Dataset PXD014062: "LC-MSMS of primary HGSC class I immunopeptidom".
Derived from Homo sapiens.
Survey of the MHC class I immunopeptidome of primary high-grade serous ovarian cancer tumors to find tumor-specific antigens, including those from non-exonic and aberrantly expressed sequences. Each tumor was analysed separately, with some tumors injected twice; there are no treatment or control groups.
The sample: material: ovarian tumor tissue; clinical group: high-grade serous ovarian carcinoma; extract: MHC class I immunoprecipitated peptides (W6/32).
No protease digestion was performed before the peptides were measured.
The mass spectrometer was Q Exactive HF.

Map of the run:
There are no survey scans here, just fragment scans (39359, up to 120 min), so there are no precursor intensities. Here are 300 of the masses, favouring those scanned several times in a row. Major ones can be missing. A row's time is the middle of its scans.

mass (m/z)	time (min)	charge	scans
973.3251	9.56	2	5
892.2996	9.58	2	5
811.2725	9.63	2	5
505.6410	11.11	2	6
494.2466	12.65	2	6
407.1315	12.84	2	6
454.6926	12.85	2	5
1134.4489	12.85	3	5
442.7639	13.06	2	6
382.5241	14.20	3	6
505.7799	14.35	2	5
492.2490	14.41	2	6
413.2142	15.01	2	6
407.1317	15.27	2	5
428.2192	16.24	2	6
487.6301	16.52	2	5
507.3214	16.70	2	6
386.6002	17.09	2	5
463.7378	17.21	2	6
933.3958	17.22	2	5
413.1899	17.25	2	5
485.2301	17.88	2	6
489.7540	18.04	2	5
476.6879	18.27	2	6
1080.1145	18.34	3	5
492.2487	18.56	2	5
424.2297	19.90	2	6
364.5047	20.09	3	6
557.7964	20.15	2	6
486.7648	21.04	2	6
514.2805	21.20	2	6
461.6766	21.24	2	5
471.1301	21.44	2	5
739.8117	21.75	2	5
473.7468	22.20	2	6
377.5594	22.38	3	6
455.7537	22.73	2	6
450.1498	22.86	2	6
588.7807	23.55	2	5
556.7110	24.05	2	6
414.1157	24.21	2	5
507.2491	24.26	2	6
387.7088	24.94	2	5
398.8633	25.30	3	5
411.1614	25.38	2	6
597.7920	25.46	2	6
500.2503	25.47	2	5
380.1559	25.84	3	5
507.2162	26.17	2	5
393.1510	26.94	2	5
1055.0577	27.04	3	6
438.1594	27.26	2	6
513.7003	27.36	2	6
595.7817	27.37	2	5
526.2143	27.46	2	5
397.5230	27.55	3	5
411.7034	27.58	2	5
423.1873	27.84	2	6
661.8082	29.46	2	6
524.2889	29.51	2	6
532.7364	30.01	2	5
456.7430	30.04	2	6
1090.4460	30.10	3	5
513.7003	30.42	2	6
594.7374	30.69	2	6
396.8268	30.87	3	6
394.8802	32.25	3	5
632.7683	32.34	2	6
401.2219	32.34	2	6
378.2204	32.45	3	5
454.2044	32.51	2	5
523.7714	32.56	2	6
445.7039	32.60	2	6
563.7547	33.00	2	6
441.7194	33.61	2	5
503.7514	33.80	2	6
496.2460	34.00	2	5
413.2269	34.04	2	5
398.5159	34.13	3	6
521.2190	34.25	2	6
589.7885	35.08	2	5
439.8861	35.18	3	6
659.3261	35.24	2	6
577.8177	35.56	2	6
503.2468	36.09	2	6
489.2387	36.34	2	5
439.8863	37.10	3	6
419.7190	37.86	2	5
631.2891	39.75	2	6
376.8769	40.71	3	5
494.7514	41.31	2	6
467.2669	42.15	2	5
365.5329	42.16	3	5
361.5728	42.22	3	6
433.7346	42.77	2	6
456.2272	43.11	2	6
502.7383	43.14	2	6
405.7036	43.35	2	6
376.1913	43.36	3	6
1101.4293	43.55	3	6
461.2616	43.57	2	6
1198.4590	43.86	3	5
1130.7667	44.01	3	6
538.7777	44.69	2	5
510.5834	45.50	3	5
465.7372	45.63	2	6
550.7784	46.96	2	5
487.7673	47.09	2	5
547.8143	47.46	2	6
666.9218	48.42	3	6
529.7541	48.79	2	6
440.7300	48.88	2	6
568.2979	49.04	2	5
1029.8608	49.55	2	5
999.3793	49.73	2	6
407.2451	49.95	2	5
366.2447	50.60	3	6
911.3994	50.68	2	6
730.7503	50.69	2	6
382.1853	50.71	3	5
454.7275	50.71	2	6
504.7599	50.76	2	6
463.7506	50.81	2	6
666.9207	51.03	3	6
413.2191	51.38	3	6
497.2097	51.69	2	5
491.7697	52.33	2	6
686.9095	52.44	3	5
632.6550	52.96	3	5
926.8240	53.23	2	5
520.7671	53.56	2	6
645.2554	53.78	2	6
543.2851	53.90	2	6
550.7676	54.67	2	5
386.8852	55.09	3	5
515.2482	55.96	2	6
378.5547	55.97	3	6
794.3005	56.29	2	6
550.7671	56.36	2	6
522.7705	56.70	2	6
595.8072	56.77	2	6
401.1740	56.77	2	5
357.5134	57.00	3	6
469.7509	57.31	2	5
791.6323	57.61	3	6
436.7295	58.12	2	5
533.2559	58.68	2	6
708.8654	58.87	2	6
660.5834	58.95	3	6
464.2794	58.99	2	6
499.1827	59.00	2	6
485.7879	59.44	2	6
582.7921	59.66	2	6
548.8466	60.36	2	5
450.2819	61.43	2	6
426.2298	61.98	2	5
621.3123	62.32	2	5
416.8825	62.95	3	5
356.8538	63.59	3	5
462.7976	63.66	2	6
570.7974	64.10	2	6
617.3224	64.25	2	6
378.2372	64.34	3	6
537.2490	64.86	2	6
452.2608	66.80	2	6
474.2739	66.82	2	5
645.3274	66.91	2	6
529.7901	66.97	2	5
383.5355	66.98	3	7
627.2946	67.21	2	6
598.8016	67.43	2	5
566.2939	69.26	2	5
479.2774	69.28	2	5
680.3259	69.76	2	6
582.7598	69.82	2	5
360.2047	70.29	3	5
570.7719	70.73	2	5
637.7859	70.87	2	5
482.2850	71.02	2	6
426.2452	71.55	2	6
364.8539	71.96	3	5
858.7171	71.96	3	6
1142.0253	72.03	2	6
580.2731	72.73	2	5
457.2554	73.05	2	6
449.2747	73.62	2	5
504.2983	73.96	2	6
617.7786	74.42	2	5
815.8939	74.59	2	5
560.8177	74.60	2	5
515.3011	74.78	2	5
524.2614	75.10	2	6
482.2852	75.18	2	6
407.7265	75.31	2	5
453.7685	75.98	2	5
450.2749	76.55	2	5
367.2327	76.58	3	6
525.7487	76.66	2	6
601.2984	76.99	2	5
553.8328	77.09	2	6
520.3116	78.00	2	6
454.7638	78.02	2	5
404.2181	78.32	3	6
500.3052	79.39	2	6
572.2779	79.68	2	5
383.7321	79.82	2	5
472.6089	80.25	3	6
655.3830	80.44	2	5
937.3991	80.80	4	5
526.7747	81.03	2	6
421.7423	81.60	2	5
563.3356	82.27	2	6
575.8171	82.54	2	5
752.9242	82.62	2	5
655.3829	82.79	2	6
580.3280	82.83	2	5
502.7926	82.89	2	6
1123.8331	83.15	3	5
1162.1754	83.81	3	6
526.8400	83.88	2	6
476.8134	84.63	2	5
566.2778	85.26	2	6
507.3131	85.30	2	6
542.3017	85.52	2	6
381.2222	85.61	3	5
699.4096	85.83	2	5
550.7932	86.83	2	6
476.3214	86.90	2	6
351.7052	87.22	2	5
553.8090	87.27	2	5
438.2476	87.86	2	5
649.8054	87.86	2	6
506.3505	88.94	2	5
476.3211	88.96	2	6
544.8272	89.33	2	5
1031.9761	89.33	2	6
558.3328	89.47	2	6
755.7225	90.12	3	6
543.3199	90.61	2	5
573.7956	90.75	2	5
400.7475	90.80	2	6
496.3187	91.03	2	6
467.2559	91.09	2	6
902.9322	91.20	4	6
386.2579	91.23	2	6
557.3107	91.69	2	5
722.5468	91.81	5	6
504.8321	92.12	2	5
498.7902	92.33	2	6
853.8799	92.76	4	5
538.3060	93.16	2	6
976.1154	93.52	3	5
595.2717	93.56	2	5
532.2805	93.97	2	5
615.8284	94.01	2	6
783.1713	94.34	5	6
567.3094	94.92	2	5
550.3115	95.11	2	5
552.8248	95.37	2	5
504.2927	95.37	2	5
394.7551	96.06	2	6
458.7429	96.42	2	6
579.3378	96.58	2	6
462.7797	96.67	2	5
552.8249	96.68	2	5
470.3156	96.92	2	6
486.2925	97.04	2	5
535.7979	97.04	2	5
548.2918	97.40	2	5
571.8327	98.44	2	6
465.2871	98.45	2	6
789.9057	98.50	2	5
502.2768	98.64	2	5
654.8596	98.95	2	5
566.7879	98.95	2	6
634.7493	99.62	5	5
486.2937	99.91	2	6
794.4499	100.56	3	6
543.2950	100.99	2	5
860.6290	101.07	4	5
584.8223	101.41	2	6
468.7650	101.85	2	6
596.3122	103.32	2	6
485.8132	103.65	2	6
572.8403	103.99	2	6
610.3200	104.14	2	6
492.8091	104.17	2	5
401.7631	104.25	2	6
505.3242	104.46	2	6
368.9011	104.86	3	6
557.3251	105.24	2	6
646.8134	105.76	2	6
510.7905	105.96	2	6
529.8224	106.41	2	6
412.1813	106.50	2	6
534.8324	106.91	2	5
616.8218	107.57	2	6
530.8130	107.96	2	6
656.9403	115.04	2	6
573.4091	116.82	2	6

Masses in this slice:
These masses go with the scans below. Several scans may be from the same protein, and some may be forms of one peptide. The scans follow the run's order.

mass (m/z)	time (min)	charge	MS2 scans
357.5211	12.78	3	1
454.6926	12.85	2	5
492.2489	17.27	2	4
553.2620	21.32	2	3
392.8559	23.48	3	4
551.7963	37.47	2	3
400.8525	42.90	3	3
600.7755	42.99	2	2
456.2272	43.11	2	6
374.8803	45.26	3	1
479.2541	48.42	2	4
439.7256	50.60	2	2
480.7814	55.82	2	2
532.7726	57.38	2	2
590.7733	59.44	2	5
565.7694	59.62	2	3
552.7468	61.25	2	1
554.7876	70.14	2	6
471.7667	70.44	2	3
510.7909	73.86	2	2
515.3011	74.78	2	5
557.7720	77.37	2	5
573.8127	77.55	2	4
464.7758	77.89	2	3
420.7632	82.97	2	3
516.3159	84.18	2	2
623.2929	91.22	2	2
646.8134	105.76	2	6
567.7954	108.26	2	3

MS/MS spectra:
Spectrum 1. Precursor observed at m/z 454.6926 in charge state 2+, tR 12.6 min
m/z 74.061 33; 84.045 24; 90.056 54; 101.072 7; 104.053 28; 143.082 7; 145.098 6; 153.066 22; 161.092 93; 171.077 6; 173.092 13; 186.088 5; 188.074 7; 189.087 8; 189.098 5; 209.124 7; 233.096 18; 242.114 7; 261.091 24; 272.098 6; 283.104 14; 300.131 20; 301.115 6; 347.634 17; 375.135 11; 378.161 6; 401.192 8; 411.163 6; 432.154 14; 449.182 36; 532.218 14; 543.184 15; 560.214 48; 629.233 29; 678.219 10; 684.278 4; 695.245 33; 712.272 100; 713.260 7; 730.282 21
Fragment ions:
mz,ion
90.056,y1
161.092,y2
261.091,b2
375.135,b3
432.154,b4
560.214,b5
143.082,y2-H2O
543.184,b5-NH3
629.233,b6-H2O
730.282,b7-H2O
233.096,a2
532.218,a5
145.098,int. TA-CO
171.077,int. ST-H2O
173.092,int. TA
186.088,int. GQ
189.087,int. ST
283.104,int. ENG-H2O
300.131,int. NGQ
301.115,int. ENG
74.061,immonium T
84.045,immonium E-H2O
101.072,immonium Q
104.053,immonium M
Call: MENGQSTAA
Confidence: 99%

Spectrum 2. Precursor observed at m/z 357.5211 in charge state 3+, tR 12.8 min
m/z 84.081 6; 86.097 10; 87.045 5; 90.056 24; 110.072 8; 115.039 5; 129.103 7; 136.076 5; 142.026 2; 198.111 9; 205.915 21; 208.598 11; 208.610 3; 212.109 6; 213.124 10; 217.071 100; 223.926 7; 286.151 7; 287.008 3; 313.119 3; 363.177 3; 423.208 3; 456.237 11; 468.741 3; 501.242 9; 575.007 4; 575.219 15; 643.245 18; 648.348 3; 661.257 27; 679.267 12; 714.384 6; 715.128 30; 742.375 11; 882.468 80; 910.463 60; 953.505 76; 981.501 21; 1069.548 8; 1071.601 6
Fragment ions:
mz,ion
90.056,y1
648.348,y6
286.151,b2
423.208,b3
212.109,b3^2+
742.375,b5
910.463,b7
981.501,b8
363.177,b5-NH3^2+
714.384,a5
882.468,a7
953.505,a8
110.072,immonium H
136.076,immonium Y
Call: REHYRPAAA
Confidence: 99%

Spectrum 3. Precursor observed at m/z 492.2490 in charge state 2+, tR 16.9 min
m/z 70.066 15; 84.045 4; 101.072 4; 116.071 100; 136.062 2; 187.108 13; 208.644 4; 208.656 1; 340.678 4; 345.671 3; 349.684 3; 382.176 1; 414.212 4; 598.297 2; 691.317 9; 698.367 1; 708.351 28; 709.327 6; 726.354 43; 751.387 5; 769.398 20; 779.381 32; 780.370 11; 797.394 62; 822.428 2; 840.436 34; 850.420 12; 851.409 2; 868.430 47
Fragment ions:
mz,ion
116.071,y1
187.108,y2
414.212,b3
598.297,b5
726.354,b6
797.394,b7
868.430,b8
708.351,b6-H2O
709.327,b6-NH3
779.381,b7-H2O
780.370,b7-NH3
850.420,b8-H2O
851.409,b8-NH3
101.072,a1
769.398,a7
840.436,a8
70.066,immonium P
84.045,immonium E-H2O
Call: QERPSQAAP
Confidence: 99%

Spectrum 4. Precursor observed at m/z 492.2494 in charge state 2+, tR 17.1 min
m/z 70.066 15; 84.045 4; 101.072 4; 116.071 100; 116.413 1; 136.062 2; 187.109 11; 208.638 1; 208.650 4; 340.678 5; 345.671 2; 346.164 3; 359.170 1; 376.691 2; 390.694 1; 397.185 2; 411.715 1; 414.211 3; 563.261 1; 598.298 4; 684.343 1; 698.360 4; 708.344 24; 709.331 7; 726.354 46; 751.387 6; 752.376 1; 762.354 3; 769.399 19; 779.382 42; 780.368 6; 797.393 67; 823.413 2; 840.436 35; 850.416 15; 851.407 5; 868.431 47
The same precursor as scan 3 and at about the same time. Shared peaks include that scan's b3, b5, b6, b7, b8, y1 and y2.
Fragment ions:
mz,ion
116.071,y1
187.109,y2
414.211,b3
598.298,b5
726.354,b6
797.393,b7
868.431,b8
397.185,b3-NH3
708.344,b6-H2O
709.331,b6-NH3
779.382,b7-H2O
780.368,b7-NH3
850.416,b8-H2O
851.407,b8-NH3
101.072,a1
698.360,a6
769.399,a7
840.436,a8
70.066,immonium P
84.045,immonium E-H2O
Call: QERPSQAAP
Confidence: 99%

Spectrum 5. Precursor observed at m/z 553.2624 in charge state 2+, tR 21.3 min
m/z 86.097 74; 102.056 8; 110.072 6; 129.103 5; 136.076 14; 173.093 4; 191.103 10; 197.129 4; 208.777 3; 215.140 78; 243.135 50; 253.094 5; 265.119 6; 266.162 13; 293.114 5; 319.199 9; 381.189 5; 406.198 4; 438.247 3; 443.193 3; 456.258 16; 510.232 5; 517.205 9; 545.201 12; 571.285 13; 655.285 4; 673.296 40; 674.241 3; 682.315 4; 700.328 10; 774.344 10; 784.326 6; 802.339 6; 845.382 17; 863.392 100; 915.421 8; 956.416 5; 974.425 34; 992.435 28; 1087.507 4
Fragment ions:
mz,ion
191.103,y2
319.199,y3
456.258,y4
571.285,y5
700.328,y6
863.392,y7
992.435,y8
243.135,b2
406.198,b3
915.421,b7
173.093,y2-H2O
438.247,y4-H2O
682.315,y6-H2O
845.382,y7-H2O
974.425,y8-H2O
215.140,a2
253.094,int. DH
265.119,int. EY-CO
266.162,int. HK
293.114,int. EY
381.189,int. DHK
510.232,int. EDHK
545.201,int. YEDH
86.097,immonium L/I
102.056,immonium E
110.072,immonium H
136.076,immonium Y
Call: LEYEDHKTA
Confidence: 99%

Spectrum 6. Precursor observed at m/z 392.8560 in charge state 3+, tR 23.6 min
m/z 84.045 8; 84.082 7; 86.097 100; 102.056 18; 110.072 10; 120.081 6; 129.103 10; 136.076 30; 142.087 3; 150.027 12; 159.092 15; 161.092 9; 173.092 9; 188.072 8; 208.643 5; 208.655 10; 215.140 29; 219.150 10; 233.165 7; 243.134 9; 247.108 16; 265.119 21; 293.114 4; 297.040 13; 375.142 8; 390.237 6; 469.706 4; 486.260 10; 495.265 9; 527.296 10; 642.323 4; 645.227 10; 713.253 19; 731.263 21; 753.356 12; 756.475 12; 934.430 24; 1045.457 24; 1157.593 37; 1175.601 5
Relative to scan 5, the neutral mass is about 71.04 Da heavier. The peaks in common include that scan's b2. Shifted by that mass: that scan's y3 to 390.237 (y4 here), y4 to 527.296 (y5 here), y5 to 642.323 (y6 here), y7 to 934.430 (y8 here).
Fragment ions:
mz,ion
161.092,y2
390.237,y4
527.296,y5
642.323,y6
934.430,y8
243.134,b2
753.356,y7-H2O
1045.457,y9-H2O
215.140,a2
173.092,int. TA
265.119,int. EY-CO
293.114,int. EY
84.045,immonium E-H2O
84.082,immonium K-NH3
86.097,immonium L/I
102.056,immonium E
110.072,immonium H
136.076,immonium Y
Call: LEYEDHKTAA
Confidence: 99%

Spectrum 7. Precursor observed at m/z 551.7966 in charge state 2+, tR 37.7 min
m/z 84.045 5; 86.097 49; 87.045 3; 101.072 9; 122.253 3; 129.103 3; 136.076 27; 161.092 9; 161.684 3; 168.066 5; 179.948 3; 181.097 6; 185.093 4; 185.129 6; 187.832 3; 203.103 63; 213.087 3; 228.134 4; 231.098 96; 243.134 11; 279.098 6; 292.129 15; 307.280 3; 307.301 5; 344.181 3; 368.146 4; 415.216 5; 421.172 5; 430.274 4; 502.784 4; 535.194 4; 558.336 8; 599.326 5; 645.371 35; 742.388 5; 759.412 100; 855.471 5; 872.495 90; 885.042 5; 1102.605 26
Fragment ions:
mz,ion
161.092,y2
430.274,y4
558.336,y5
645.371,y6
759.412,y7
872.495,y8
231.098,b2
344.181,b3
415.216,b7^2+
742.388,y7-NH3
855.471,y8-NH3
213.087,b2-H2O
203.103,a2
185.129,int. IA
228.134,int. IN
243.134,int. EI
84.045,immonium E-H2O
86.097,immonium L/I
101.072,immonium Q
Call: TEINSQRIAA
Confidence: 99%

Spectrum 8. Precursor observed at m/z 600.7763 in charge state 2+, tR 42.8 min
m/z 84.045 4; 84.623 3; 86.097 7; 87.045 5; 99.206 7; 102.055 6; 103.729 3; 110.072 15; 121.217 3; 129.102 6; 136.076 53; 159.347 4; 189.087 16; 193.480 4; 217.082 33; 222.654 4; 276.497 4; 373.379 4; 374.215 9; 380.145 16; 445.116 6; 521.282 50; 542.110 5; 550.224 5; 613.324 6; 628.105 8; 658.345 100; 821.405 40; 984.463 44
Fragment ions:
mz,ion
374.215,y3
521.282,y4
658.345,y5
821.405,y6
984.463,y7
217.082,b2
380.145,b3
189.087,a2
84.045,immonium E-H2O
102.055,immonium E
110.072,immonium H
136.076,immonium Y
Call: SEYYHFRQA
Confidence: 99%

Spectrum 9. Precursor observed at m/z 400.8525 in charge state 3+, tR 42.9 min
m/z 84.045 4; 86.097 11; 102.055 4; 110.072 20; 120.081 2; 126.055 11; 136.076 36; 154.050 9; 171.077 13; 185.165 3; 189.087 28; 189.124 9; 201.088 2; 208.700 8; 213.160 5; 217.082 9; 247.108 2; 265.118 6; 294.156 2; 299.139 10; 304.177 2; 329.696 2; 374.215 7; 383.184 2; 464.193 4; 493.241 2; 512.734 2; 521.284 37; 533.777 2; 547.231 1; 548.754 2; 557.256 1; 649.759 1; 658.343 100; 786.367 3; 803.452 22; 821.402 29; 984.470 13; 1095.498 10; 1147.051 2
The same neutral mass as scan 8, at another charge and at about the same time. Shared peaks include scan 8's b2, y3, y4, y5, y6 and y7.
Fragment ions:
mz,ion
374.215,y3
521.284,y4
658.343,y5
821.402,y6
984.470,y7
557.256,y8^2+
217.082,b2
201.088,y2-NH3
1095.498,y8-H2O
189.087,a2
304.177,int. FR
464.193,int. YYH
84.045,immonium E-H2O
102.055,immonium E
110.072,immonium H
120.081,immonium F
136.076,immonium Y
Call: SEYYHFRQA
Confidence: 99%

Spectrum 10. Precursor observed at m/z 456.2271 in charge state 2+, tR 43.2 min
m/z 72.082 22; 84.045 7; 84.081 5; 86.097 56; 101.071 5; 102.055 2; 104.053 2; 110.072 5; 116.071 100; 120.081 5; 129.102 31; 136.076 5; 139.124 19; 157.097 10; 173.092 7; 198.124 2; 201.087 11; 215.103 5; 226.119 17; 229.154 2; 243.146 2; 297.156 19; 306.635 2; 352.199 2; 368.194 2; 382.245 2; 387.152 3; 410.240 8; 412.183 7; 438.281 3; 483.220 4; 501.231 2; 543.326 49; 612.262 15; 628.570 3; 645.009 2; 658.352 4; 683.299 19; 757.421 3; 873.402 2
Fragment ions:
mz,ion
116.071,y1
229.154,y2
201.087,b2
387.152,b4
612.262,b6
683.299,b7
410.240,y4-H2O
173.092,a2
198.124,int. PQ-CO
226.119,int. PQ
297.156,int. PQA
412.183,int. ADPQ
84.045,immonium E-H2O
86.097,immonium L/I
101.071,immonium Q
102.055,immonium E
Call: AEADPQAIP
Confidence: 90%

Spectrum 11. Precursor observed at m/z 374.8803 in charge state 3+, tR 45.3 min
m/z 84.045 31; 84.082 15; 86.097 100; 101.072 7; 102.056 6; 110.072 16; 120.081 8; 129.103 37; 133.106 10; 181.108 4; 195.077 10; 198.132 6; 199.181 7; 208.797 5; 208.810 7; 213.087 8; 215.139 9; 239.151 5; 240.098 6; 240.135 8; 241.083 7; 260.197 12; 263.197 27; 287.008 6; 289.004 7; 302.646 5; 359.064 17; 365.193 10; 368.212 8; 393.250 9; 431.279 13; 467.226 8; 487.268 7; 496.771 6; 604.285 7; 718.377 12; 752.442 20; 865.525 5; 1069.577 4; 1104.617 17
Fragment ions:
mz,ion
260.197,y2
752.442,y6
865.525,y7
368.212,y6-NH3^2+
240.098,b2-H2O
241.083,b2-NH3
467.226,b4-H2O
604.285,b5-H2O
302.646,b5-H2O^2+
487.268,b8-H2O^2+
101.072,a1
365.193,int. INH
84.045,immonium E-H2O
84.082,immonium K-NH3
86.097,immonium L/I
102.056,immonium E
110.072,immonium H
Call: QEINHLQKL
Confidence: 90%

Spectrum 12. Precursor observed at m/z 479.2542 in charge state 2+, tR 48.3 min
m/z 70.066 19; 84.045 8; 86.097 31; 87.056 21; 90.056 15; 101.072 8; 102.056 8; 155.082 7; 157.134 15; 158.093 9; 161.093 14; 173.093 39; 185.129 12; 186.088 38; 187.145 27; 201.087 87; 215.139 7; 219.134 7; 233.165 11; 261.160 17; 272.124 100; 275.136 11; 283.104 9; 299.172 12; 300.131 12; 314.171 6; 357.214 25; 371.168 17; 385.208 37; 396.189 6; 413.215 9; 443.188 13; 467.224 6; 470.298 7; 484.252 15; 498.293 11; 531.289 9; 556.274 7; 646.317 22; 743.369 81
Fragment ions:
mz,ion
90.056,y1
161.093,y2
275.136,y3
201.087,b2
272.124,b3
385.208,b4
498.293,b5
443.188,y5-NH3
556.274,y6-NH3
173.093,a2
357.214,a4
470.298,a5
157.134,int. AI-CO
158.093,int. GQ-CO
185.129,int. AI
186.088,int. GQ
299.172,int. LGQ
300.131,int. GQN
314.171,int. EAI
371.168,int. GQNA
413.215,int. LGQN
84.045,immonium E-H2O
86.097,immonium L/I
87.056,immonium N
101.072,immonium Q
102.056,immonium E
Call: AEAILGQNAA
Confidence: 99%

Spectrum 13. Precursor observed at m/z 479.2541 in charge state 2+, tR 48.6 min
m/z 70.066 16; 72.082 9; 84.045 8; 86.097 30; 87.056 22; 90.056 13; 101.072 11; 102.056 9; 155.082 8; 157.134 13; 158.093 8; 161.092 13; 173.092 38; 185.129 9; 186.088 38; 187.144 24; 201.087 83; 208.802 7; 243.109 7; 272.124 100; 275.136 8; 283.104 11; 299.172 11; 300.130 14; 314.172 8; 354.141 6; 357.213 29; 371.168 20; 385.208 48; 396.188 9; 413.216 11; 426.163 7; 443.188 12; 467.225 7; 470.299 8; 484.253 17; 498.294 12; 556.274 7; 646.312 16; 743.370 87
The same precursor as scan 12 and at about the same time. Recurring here: that scan's b2, b3, b4, b5, y1, y2 and y3.
Fragment ions:
mz,ion
90.056,y1
161.092,y2
275.136,y3
201.087,b2
272.124,b3
385.208,b4
498.294,b5
443.188,y5-NH3
556.274,y6-NH3
173.092,a2
357.213,a4
470.299,a5
157.134,int. AI-CO
158.093,int. GQ-CO
185.129,int. AI
186.088,int. GQ
243.109,int. QN
299.172,int. LGQ
300.130,int. GQN
314.172,int. EAI
371.168,int. GQNA
413.216,int. LGQN
84.045,immonium E-H2O
86.097,immonium L/I
87.056,immonium N
101.072,immonium Q
102.056,immonium E
Call: AEAILGQNAA
Confidence: 99%

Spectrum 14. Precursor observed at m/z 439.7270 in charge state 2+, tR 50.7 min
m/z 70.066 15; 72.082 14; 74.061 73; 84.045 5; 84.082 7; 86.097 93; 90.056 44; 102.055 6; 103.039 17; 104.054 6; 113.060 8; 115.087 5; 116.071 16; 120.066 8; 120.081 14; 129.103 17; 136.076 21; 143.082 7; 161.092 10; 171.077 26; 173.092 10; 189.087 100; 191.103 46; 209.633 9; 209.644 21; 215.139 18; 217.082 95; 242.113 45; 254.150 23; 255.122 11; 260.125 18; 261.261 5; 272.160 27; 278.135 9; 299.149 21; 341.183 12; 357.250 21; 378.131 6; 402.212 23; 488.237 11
Fragment ions:
mz,ion
90.056,y1
191.103,y2
278.135,y3
217.082,b2
488.237,b5
173.092,y2-H2O
260.125,y3-H2O
189.087,a2
215.139,int. IT
254.150,int. ITG-H2O
272.160,int. ITG
74.061,immonium T
84.045,immonium E-H2O
86.097,immonium L/I
102.055,immonium E
Call: SEITGLSTA
Confidence: 98%

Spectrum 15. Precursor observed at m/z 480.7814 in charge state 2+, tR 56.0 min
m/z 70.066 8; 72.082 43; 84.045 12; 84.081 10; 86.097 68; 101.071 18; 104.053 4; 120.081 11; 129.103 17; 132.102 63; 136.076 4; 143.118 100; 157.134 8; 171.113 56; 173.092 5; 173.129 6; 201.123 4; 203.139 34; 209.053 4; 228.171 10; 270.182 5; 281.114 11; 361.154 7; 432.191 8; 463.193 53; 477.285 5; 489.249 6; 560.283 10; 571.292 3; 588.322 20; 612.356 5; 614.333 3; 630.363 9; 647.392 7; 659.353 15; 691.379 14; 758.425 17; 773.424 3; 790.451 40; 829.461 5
Fragment ions:
mz,ion
132.102,y1
203.139,y2
691.379,y6
790.451,y7
171.113,b2
270.182,b3
630.363,b6
758.425,b7
829.461,b8
773.424,y7-NH3
612.356,b6-H2O
143.118,a2
228.171,int. VK
361.154,int. TMQ
432.191,int. TMQA
489.249,int. KTMQ
72.082,immonium V
84.045,immonium Q-NH3
84.081,immonium K-NH3
86.097,immonium L/I
101.071,immonium Q
104.053,immonium M
Call: AVVKTMQAL
Confidence: 99%

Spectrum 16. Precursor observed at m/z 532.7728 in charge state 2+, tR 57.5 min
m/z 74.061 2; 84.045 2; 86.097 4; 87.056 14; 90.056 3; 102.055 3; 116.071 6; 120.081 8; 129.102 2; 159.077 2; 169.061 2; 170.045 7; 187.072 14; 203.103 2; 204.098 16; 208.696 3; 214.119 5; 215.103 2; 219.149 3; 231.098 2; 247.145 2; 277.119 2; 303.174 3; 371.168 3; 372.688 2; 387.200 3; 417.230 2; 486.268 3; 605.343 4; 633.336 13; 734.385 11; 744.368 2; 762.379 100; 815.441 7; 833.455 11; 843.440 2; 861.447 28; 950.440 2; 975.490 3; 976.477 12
Fragment ions:
mz,ion
90.056,y1
204.098,y2
231.098,b2
387.200,b3
486.268,b4
633.336,b5
762.379,b6
861.447,b7
975.490,b8
187.072,y2-NH3
744.368,b6-H2O
372.688,b6-H2O^2+
843.440,b7-H2O
74.061,a1
203.103,a2
605.343,a5
734.385,a6
833.455,a7
214.119,int. VN
219.149,int. VF-CO
247.145,int. VF
277.119,int. FE
84.045,immonium E-H2O
87.056,immonium N
102.055,immonium E
120.081,immonium F
Call: TERVFEVNA
Confidence: 99%

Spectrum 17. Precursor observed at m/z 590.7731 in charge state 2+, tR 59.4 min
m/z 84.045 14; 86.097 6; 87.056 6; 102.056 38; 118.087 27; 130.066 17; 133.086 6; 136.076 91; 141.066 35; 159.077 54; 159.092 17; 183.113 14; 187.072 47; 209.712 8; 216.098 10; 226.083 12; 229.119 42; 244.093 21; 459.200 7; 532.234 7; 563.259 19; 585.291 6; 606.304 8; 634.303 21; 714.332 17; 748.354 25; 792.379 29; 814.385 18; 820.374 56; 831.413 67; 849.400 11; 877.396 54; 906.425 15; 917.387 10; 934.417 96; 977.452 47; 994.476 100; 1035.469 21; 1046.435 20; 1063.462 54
Fragment ions:
mz,ion
118.087,y1
831.413,y7
994.476,y8
187.072,b2
563.259,b5
820.374,b7
934.417,b8
1063.462,b9
532.234,b9^2+
229.119,y2-H2O
814.385,y7-NH3
977.452,y8-NH3
917.387,b8-NH3
459.200,b8-NH3^2+
1046.435,b9-NH3
159.077,a2
792.379,a7
906.425,a8
1035.469,a9
216.098,int. NE-CO
226.083,int. NE-H2O
244.093,int. NE
84.045,immonium E-H2O
87.056,immonium N
102.056,immonium E
136.076,immonium Y
159.092,immonium W
Call: GEYGRAWNEV
Confidence: 99%

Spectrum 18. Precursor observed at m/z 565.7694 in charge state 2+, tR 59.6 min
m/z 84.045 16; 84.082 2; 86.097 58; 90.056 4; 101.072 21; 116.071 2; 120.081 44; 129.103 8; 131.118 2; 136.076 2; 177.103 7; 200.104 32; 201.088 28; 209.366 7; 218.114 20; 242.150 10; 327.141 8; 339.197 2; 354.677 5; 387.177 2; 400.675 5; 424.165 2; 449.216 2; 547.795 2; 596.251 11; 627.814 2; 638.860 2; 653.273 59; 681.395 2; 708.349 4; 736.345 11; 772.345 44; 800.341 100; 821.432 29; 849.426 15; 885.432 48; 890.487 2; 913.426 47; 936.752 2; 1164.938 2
Fragment ions:
mz,ion
90.056,y1
218.114,y2
449.216,b3
596.251,b4
653.273,b5
327.141,b5^2+
800.341,b6
400.675,b6^2+
913.426,b7
200.104,y2-H2O
201.088,y2-NH3
736.345,b6-CH4SO
849.426,b7-CH4SO
772.345,a6
885.432,a7
242.150,int. IQ
84.045,immonium E-H2O
86.097,immonium L/I
101.072,immonium Q
120.081,immonium F
136.076,immonium Y
Call: REYM[Oxidation]GFIQA
Confidence: 99%

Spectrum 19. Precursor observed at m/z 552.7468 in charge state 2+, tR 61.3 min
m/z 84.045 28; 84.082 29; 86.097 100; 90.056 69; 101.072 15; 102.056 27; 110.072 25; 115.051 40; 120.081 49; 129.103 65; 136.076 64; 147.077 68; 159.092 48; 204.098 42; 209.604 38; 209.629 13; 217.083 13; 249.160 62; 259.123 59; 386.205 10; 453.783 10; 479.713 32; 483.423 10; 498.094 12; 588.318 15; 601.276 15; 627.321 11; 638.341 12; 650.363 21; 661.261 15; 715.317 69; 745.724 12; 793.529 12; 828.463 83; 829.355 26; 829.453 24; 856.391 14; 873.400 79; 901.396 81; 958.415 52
Fragment ions:
mz,ion
90.056,y1
147.077,y2
204.098,y3
601.276,b4
715.317,b6
901.396,b7
958.415,b8
479.713,b8^2+
873.400,a7
84.045,immonium E-H2O
102.056,immonium E
159.092,immonium W
Call: REWEGGWGGA
Confidence: 90%

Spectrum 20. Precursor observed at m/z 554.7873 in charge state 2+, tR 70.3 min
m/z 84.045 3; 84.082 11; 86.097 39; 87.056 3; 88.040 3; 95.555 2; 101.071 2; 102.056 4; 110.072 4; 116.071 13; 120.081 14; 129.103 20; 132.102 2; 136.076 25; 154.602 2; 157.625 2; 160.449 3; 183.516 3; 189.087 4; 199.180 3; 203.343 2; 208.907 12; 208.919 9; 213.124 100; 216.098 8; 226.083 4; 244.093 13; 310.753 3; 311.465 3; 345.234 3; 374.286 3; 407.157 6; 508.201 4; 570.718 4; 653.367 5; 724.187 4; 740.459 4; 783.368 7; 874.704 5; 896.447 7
Fragment ions:
mz,ion
116.071,y1
213.124,y2
244.093,b2
407.157,b3
508.201,b4
783.368,b6
896.447,b7
226.083,b2-H2O
87.056,a1
216.098,a2
84.045,immonium E-H2O
84.082,immonium K-NH3
86.097,immonium L/I
102.056,immonium E
120.081,immonium F
136.076,immonium Y
Call: NEYTKFIPP
Confidence: 99%

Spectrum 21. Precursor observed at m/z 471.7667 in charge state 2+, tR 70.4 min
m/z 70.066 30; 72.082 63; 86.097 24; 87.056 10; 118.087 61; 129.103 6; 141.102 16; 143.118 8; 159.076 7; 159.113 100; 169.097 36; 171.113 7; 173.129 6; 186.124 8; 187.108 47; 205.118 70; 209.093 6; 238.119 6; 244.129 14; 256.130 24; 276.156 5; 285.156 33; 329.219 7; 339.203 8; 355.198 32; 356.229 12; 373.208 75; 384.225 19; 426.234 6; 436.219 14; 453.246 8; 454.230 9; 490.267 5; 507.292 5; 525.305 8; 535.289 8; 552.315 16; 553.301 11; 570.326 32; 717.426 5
Fragment ions:
mz,ion
118.087,y1
205.118,y2
276.156,y3
373.208,y4
187.108,b2
244.129,b3
570.326,b6
355.198,y4-H2O
169.097,b2-H2O
339.203,b4-H2O
453.246,b5-H2O
454.230,b5-NH3
552.315,b6-H2O
553.301,b6-NH3
159.113,a2
143.118,int. GL-CO
159.076,int. AS
171.113,int. GL
238.119,int. PAS-H2O
256.130,int. PAS
285.156,int. GLN
384.225,int. VGLN
70.066,immonium P
72.082,immonium V
86.097,immonium L/I
87.056,immonium N
Call: SVGLNVPASV
Confidence: 99%

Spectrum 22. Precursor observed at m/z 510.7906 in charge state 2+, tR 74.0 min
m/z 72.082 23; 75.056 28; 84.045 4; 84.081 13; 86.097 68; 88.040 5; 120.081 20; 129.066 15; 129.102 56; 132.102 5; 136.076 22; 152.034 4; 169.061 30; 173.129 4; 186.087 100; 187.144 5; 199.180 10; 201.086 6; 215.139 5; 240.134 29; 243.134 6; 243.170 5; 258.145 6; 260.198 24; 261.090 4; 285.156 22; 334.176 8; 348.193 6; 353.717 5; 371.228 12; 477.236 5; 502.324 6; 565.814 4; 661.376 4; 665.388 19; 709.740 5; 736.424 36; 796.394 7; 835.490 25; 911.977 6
Fragment ions:
mz,ion
132.102,y1
260.198,y2
502.324,y4
665.388,y5
736.424,y6
835.490,y7
186.087,b2
285.156,b3
243.170,y2-NH3
371.228,y3-H2O
169.061,b2-NH3
215.139,int. LE-CO
240.134,int. EK-H2O
243.134,int. LE
258.145,int. EK
334.176,int. VAY
348.193,int. AYL
477.236,int. AYLE
72.082,immonium V
84.045,immonium E-H2O
84.081,immonium K-NH3
86.097,immonium L/I
136.076,immonium Y
Call: GQVAYLEKL
Confidence: 99%

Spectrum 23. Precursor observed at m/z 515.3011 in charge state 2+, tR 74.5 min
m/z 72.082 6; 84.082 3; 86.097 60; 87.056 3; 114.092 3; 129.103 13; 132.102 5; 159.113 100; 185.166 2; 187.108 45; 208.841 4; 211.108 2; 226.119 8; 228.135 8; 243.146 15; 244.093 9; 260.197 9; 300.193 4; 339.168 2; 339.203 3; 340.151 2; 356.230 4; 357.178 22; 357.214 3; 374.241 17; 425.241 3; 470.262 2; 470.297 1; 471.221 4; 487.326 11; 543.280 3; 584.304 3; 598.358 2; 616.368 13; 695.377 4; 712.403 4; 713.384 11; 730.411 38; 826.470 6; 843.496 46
Fragment ions:
mz,ion
132.102,y1
260.197,y2
374.241,y3
487.326,y4
616.368,y5
730.411,y6
843.496,y7
187.108,b2
300.193,b3
543.280,b5
114.092,y1-H2O
356.230,y3-H2O
357.214,y3-NH3
470.297,y4-NH3
598.358,y5-H2O
712.403,y6-H2O
713.384,y6-NH3
826.470,y7-NH3
159.113,a2
228.135,int. IN
243.146,int. NK
244.093,int. NE
339.168,int. INE-H2O
357.178,int. INE
470.262,int. INEI
471.221,int. NEIN
72.082,immonium V
84.082,immonium K-NH3
86.097,immonium L/I
87.056,immonium N
Call: SVINEINKI
Confidence: 99%

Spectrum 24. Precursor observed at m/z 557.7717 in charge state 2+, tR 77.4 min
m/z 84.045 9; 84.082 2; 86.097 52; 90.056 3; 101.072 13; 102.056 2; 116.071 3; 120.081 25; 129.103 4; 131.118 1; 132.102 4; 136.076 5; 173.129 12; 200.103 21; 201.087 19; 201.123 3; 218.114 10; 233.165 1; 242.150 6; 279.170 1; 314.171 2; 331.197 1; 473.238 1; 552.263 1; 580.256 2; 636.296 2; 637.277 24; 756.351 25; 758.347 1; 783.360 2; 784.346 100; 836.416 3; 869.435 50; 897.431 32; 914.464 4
Against scan 18, this peptide measures about 16.00 Da lighter. Recurring here: that scan's y1 and y2. Moved by the same mass: that scan's b4 to 580.256, b5 to 637.277, b6 to 784.346, b7 to 897.431.
Fragment ions:
mz,ion
90.056,y1
218.114,y2
331.197,y3
580.256,b4
637.277,b5
784.346,b6
897.431,b7
200.103,y2-H2O
201.087,y2-NH3
314.171,y3-NH3
552.263,a4
756.351,a6
869.435,a7
242.150,int. IQ
84.045,immonium E-H2O
86.097,immonium L/I
101.072,immonium Q
102.056,immonium E
120.081,immonium F
136.076,immonium Y
Call: REYMGFIQA
Confidence: 99%

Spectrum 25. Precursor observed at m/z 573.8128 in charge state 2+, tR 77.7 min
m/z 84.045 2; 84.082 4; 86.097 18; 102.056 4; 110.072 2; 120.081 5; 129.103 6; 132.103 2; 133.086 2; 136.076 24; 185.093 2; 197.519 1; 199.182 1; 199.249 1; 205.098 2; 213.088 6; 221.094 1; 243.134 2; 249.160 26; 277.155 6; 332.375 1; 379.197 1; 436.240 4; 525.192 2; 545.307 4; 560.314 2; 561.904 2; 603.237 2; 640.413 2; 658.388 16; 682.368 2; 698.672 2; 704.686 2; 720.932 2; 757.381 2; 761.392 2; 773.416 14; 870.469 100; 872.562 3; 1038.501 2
Fragment ions:
mz,ion
132.103,y1
545.307,y4
658.388,y5
773.416,y6
870.469,y7
277.155,b2
249.160,a2
185.093,int. PD-CO
213.088,int. PD
84.045,immonium E-H2O
86.097,immonium L/I
102.056,immonium E
136.076,immonium Y
Call: YLPDIQERL
Confidence: 99%

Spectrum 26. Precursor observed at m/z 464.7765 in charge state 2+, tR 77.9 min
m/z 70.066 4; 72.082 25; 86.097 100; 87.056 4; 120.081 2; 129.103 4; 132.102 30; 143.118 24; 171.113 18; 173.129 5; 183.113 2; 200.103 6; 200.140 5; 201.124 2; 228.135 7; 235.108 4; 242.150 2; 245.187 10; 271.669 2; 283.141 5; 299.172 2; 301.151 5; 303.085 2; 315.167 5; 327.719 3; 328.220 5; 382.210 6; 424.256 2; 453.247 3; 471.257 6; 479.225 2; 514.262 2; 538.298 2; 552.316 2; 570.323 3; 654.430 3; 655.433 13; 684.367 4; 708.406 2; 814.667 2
Fragment ions:
mz,ion
132.102,y1
245.187,y2
171.113,b2
242.150,b3
471.257,b5
570.323,b6
684.367,b7
453.247,b5-H2O
552.316,b6-H2O
143.118,a2
173.129,int. TV-CO
183.113,int. TV-H2O
200.103,int. AQ
200.140,int. NL-CO
201.124,int. TV
228.135,int. NL
283.141,int. AQT-H2O
299.172,int. VAQ
301.151,int. AQT
315.167,int. TVN
72.082,immonium V
86.097,immonium L/I
87.056,immonium N
Call: AVAQTVNLL
Confidence: 98%

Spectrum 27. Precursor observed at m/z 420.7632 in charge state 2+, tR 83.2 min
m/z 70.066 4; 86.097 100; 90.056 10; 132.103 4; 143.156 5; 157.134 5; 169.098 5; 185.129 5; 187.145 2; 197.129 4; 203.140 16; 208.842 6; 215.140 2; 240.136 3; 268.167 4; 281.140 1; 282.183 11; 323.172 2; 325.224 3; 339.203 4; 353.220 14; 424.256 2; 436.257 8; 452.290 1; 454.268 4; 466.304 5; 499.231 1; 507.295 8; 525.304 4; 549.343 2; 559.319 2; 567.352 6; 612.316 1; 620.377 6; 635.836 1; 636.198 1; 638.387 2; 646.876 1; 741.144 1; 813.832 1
Fragment ions:
mz,ion
132.103,y1
203.140,y2
169.098,b2
282.183,b3
353.220,b4
454.268,b5
525.304,b6
638.387,b7
185.129,y2-H2O
436.257,b5-H2O
507.295,b6-H2O
620.377,b7-H2O
325.224,a4
70.066,immonium P
86.097,immonium L/I
Call: PALATALAL
Confidence: 95%

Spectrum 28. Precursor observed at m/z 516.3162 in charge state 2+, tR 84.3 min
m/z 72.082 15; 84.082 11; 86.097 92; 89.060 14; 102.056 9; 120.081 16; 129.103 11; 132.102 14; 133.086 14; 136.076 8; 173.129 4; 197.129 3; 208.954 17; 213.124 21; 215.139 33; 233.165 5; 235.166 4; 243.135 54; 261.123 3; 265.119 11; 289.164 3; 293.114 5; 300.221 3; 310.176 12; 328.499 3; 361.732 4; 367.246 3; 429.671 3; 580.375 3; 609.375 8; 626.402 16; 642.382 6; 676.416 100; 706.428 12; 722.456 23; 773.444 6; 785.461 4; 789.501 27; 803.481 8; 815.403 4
Fragment ions:
mz,ion
213.124,y2
310.176,y3
676.416,y6
789.501,y7
243.135,b2
609.375,b5
722.456,b6
361.732,b6^2+
215.139,a2
367.246,int. IPR
86.097,immonium L/I
102.056,immonium E
Call: LEIPRLPPP
Confidence: 99%

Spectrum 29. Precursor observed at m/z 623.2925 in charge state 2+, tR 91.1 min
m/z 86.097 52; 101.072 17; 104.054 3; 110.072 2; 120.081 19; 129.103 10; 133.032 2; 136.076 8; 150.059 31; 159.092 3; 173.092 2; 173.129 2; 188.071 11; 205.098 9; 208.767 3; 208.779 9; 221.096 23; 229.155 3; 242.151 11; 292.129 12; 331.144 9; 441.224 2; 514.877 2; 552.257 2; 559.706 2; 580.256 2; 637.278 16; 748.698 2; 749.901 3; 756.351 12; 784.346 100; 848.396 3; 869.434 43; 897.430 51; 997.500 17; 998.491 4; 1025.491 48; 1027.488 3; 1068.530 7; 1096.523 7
Compared with scan 24, this peptide measures about 131.04 Da heavier. Recurring here: that scan's b4, b5, b6 and b7. Shifted by that mass: that scan's y1 to 221.096 (y2 here).
Fragment ions:
mz,ion
150.059,y1
221.096,y2
580.256,b4
637.278,b5
784.346,b6
897.430,b7
1025.491,b8
1096.523,b9
331.144,y3-H2O
756.351,a6
869.434,a7
997.500,a8
1068.530,a9
205.098,int. GF
242.151,int. IQ
86.097,immonium L/I
101.072,immonium Q
104.054,immonium M
120.081,immonium F
136.076,immonium Y
Call: REYMGFIQAM
Confidence: 99%

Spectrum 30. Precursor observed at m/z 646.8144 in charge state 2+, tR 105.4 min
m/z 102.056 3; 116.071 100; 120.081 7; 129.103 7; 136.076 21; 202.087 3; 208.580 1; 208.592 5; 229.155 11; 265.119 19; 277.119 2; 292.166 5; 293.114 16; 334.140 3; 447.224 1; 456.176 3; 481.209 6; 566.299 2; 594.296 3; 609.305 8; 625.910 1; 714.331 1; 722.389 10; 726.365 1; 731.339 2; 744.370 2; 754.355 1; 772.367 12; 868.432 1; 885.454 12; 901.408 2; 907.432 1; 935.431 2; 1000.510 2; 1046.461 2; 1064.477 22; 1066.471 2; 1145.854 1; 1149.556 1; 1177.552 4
Fragment ions:
mz,ion
116.071,y1
229.155,y2
1000.510,y8
293.114,b2
456.176,b3
731.339,b5
935.431,b7
1064.477,b8
1177.552,b9
1046.461,b8-H2O
265.119,a2
907.432,a7
1149.556,a9
277.119,int. FE
292.166,int. YK
334.140,int. GFE
447.224,int. GFEL
481.209,int. FGFE
102.056,immonium E
120.081,immonium F
136.076,immonium Y
Call: YEYKFGFELP
Confidence: 99%

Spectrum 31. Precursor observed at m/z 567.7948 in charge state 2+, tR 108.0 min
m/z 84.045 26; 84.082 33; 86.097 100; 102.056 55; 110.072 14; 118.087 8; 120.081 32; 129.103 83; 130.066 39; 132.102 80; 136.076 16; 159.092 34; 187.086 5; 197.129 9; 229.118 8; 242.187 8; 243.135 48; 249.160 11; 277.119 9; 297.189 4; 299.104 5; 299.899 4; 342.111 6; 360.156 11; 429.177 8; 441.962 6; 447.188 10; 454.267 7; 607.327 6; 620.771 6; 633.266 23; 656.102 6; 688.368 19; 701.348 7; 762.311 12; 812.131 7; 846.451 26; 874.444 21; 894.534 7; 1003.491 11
Fragment ions:
mz,ion
132.102,y1
242.187,b2
454.267,b4
688.368,b6
874.444,b7
1003.491,b8
243.135,y2-H2O
846.451,a7
360.156,int. PDF
447.188,int. PDFS
633.266,int. PDFSW
762.311,int. PDFSWE
84.045,immonium E-H2O
84.082,immonium K-NH3
86.097,immonium L/I
102.056,immonium E
120.081,immonium F
159.092,immonium W
Call: KLPDFSWEL
Confidence: 99%

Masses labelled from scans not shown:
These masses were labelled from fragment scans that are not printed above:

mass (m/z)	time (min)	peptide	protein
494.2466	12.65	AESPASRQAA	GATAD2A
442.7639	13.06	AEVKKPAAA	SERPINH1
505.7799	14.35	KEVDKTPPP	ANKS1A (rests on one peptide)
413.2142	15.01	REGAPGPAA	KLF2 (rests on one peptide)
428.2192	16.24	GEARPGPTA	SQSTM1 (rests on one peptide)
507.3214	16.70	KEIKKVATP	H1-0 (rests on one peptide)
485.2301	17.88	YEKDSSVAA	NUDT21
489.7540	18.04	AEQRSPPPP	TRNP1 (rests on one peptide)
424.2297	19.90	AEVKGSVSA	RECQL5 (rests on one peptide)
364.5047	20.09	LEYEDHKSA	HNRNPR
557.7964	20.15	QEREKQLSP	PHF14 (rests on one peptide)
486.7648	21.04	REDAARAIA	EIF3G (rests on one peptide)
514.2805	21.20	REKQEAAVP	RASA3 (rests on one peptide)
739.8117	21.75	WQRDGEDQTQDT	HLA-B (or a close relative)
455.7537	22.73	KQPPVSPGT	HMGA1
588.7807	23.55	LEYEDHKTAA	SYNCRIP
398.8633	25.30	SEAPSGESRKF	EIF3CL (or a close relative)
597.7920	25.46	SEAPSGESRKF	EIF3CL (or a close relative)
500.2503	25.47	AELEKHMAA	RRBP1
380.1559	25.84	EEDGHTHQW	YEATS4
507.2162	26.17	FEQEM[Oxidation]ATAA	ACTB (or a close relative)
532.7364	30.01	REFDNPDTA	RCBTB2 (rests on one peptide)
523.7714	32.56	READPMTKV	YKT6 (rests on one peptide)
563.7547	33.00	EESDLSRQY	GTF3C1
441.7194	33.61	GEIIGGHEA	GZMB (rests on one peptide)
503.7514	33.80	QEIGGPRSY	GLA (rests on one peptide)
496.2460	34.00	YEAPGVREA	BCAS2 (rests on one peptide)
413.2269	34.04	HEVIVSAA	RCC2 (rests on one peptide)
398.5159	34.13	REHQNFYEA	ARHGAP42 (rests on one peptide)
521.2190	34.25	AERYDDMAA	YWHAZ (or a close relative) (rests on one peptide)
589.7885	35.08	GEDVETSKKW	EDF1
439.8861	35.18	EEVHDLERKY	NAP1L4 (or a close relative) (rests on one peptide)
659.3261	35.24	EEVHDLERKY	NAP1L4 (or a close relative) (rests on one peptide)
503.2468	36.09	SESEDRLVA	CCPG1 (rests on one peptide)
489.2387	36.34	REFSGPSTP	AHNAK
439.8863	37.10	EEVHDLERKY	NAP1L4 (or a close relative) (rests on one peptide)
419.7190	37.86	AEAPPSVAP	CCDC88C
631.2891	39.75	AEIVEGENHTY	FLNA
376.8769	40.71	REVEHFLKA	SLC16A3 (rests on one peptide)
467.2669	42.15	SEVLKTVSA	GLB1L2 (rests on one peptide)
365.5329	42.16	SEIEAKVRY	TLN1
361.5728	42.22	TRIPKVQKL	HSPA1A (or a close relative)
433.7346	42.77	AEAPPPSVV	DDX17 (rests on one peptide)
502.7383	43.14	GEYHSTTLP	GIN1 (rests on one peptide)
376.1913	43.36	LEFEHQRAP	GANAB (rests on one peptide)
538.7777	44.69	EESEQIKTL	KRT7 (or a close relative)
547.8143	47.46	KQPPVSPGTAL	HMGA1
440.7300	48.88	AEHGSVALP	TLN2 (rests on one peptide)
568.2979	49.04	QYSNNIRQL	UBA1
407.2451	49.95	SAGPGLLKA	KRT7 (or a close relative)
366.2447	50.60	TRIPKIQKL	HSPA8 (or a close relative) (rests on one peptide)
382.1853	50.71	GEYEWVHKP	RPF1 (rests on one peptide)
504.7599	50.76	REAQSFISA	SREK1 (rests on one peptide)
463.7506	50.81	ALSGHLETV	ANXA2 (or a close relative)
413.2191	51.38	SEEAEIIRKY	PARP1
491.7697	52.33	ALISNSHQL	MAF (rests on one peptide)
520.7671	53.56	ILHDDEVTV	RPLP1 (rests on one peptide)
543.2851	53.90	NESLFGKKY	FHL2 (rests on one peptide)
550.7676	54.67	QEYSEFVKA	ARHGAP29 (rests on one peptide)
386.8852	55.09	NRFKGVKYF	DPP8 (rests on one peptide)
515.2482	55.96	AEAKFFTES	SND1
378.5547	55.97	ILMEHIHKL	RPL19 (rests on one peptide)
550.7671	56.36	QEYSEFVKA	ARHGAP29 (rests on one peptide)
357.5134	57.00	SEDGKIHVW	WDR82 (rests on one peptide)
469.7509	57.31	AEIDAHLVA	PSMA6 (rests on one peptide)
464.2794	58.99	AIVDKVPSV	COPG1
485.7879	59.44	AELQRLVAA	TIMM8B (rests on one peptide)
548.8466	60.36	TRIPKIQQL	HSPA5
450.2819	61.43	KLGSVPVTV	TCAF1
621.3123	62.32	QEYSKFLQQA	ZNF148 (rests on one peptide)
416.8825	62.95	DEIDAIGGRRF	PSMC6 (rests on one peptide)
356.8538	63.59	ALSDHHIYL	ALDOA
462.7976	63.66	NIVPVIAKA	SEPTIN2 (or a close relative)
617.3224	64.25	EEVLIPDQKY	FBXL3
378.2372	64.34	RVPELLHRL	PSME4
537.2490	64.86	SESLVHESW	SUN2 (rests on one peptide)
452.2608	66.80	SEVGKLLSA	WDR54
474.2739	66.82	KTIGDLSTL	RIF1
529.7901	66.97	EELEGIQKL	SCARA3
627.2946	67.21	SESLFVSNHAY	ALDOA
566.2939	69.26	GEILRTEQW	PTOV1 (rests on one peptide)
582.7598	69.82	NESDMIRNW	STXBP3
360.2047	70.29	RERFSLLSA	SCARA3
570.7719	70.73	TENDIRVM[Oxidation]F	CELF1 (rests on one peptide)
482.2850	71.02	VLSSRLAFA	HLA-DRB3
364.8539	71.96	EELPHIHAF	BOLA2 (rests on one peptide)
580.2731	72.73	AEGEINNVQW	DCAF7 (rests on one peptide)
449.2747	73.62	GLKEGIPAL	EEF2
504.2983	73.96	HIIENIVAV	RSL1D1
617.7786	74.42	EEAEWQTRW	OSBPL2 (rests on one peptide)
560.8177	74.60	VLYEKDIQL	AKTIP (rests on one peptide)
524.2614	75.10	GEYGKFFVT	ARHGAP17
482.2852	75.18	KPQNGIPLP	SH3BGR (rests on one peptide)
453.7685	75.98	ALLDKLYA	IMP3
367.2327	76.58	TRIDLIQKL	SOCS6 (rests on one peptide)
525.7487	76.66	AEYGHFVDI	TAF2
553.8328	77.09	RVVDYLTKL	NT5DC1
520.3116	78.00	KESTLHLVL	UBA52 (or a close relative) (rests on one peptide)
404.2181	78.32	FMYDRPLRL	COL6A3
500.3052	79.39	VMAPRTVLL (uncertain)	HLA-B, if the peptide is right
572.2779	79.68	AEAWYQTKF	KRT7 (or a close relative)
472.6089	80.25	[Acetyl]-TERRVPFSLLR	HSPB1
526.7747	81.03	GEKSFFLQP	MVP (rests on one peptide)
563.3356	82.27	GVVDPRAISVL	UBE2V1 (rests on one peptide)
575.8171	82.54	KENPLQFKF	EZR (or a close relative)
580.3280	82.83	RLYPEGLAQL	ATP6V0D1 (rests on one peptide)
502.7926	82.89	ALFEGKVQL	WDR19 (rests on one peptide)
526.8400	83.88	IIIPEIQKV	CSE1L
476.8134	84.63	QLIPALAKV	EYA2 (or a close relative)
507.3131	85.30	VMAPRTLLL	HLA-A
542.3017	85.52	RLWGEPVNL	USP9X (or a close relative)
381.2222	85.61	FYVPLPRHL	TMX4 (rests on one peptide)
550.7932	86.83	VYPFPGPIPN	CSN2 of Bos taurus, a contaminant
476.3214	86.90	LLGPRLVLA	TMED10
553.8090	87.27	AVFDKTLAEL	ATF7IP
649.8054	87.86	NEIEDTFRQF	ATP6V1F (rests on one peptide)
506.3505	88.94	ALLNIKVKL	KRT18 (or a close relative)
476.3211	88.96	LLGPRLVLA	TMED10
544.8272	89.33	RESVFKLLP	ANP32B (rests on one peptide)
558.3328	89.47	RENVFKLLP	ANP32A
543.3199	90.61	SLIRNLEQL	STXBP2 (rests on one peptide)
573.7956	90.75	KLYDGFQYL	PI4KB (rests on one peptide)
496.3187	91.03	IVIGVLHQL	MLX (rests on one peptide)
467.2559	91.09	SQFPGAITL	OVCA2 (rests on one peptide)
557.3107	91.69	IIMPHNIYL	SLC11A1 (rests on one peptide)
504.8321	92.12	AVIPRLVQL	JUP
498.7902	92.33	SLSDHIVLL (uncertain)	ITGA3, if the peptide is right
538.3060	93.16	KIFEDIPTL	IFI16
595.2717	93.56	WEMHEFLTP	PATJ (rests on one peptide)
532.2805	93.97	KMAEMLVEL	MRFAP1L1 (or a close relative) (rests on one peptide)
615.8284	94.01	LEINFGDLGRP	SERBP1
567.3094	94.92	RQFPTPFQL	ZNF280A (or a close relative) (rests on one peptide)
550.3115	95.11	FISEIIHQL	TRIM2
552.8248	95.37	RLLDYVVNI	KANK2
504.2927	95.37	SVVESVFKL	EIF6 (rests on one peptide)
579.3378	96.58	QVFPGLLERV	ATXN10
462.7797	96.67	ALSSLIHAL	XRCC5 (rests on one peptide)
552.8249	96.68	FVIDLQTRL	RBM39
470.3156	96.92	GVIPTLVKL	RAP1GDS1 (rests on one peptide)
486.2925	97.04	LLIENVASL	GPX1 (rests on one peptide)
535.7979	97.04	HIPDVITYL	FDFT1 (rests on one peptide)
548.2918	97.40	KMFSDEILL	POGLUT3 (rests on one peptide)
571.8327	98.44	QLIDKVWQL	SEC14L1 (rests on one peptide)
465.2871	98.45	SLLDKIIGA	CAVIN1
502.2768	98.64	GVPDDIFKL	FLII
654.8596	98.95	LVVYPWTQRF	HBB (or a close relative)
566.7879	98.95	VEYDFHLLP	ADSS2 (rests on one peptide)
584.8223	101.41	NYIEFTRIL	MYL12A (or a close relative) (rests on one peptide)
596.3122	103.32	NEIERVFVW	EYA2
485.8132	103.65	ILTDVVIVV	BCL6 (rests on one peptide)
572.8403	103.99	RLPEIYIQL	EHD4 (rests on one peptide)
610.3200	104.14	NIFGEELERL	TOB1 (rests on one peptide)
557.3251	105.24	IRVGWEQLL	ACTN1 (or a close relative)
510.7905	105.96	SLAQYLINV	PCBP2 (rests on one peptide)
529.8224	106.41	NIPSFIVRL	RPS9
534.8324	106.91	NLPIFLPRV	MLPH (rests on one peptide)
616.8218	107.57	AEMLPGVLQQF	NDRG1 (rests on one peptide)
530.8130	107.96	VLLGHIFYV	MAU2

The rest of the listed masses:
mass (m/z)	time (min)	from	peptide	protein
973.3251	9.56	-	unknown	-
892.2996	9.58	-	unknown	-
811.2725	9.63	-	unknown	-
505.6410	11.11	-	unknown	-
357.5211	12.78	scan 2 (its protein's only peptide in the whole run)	REHYRPAAA	DNAH9 (rests on one peptide)
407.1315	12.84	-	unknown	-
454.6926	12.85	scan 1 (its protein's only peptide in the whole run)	MENGQSTAA	PUF60 (rests on one peptide)
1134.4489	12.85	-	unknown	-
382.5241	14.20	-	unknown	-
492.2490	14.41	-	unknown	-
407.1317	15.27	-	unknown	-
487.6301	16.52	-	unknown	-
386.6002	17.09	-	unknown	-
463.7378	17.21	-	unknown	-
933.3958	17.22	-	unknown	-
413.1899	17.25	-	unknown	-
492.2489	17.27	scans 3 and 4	QERPSQAAP	TXLNA
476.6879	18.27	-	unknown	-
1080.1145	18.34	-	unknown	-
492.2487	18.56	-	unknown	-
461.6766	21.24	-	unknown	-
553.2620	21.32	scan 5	LEYEDHKTA	SYNCRIP
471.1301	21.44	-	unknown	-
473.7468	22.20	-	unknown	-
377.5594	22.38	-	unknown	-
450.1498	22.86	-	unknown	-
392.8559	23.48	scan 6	LEYEDHKTAA	SYNCRIP
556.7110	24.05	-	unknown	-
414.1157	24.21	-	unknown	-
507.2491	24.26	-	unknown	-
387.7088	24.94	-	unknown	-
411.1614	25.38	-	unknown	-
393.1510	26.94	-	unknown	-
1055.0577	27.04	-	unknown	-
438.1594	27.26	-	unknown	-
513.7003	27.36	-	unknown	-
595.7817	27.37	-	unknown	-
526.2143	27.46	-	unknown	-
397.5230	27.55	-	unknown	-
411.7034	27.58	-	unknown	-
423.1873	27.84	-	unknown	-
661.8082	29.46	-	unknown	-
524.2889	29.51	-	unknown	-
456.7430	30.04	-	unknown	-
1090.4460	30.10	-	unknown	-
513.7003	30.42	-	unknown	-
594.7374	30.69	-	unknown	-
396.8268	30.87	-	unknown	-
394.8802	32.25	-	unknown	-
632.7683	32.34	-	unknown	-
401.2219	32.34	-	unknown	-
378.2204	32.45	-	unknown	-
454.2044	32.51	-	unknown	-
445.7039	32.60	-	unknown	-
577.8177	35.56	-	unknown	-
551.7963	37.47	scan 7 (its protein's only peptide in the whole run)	TEINSQRIAA	PLEKHF1 (rests on one peptide)
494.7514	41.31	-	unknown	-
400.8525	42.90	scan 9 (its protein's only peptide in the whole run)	SEYYHFRQA	PTK7 (rests on one peptide)
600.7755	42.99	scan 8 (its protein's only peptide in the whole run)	SEYYHFRQA	PTK7 (rests on one peptide)
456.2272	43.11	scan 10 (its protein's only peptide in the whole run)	AEADPQAIP	MECP2 (rests on one peptide)
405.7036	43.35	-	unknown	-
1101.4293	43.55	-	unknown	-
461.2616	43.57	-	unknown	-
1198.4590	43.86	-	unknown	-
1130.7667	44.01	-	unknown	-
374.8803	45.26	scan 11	QEINHLQKL	MYO5C
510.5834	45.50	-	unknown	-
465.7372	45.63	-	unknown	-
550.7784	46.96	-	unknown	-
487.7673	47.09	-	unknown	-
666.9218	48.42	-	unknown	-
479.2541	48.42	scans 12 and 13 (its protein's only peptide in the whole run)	AEAILGQNAA	RPA1 (rests on one peptide)
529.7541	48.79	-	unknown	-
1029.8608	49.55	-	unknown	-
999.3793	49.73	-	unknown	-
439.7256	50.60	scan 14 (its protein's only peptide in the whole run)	SEITGLSTA	TREX1 (rests on one peptide)
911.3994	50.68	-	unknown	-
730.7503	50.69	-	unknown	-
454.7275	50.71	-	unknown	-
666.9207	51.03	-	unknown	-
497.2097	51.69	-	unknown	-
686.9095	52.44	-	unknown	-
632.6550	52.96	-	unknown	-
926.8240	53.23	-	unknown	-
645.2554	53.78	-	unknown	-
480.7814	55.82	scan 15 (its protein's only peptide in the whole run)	AVVKTMQAL	VPS28 (rests on one peptide)
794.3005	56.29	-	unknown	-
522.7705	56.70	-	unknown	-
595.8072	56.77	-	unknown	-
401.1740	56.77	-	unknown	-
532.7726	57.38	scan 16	TERVFEVNA	LARS1
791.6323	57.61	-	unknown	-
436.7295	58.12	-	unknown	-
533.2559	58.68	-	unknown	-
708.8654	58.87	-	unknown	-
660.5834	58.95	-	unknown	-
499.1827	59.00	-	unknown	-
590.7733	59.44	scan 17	GEYGRAWNEV	ARMC3
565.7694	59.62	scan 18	REYM[Oxidation]GFIQA	AKAP17A
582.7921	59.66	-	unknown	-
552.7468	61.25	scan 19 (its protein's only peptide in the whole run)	REWEGGWGGA	CLEC11A (rests on one peptide)
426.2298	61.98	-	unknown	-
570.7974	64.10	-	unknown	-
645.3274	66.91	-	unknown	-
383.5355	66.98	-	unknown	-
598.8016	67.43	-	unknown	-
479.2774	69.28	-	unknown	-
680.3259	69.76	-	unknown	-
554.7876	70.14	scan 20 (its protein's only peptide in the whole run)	NEYTKFIPP	PDP1 (rests on one peptide)
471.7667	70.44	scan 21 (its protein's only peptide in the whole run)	SVGLNVPASV	UQCRFS1P1 (or a close relative) (rests on one peptide)
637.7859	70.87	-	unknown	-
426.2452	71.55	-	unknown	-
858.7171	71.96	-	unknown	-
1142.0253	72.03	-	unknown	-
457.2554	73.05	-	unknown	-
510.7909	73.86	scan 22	GQVAYLEKL	MYO5C (or a close relative)
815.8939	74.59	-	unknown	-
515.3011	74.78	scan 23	SVINEINKI	RNF213
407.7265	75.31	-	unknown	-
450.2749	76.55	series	probably a PEG-type polymer or detergent, in a series 44.026 Da apart in neutral mass	-
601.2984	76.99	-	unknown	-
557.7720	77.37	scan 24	REYMGFIQA	AKAP17A
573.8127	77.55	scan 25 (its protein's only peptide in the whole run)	YLPDIQERL	DOP1A (rests on one peptide)
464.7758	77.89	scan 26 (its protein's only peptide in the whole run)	AVAQTVNLL	NELFCD (rests on one peptide)
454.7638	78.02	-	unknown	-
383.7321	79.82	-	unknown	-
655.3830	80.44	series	probably a PEG-type polymer or detergent, in a series 44.026 Da apart in neutral mass	-
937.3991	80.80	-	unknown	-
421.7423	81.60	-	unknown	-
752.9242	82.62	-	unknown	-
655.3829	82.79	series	probably a PEG-type polymer or detergent, in a series 44.026 Da apart in neutral mass	-
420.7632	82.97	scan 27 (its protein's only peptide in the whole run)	PALATALAL	MXRA7 (rests on one peptide)
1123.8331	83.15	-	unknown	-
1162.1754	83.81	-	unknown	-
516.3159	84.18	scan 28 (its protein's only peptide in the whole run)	LEIPRLPPP	REC8 (rests on one peptide)
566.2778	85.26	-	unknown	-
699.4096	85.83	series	probably a PEG-type polymer or detergent, in a series 44.026 Da apart in neutral mass	-
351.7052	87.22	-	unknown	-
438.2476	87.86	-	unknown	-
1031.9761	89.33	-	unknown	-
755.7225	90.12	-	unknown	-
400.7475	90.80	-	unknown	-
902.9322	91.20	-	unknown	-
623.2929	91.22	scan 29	REYMGFIQAM	AKAP17A
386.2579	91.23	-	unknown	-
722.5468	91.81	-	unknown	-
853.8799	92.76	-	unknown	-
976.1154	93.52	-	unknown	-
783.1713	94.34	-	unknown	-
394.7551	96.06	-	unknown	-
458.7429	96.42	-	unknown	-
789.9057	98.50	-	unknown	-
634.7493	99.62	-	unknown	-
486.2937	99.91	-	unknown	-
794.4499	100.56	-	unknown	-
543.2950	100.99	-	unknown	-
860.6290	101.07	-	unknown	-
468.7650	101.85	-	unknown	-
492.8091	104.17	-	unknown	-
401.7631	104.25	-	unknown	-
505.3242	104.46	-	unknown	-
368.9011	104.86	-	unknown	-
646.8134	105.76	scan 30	YEYKFGFELP	TXNIP
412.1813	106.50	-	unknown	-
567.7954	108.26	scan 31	KLPDFSWEL	ARMC3
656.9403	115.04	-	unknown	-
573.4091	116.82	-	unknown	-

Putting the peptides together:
- Scans 5 and 6: 2 peptides of Heterogeneous nuclear ribonucleoprotein Q (SYNCRIP, O60506). These scans cover residues 291-300 of its 623 residues.
- Scans 11 and 22: 2 peptides of Unconventional myosin-Vc (MYO5C, Q9NQX4). These scans cover residues 743-751 and 1178-1186 of its 1742 residues. 1 of the peptides could also come from a close relative.
- Scans 17 and 31: 2 peptides of Armadillo repeat-containing protein 3 (ARMC3, Q5W041). These scans cover residues 763-771 and 818-827 of its 872 residues.
- Scans 18, 24 and 29: 2 peptides of A-kinase anchor protein 17A (AKAP17A, Q02040). These scans cover residues 222-231 of its 695 residues.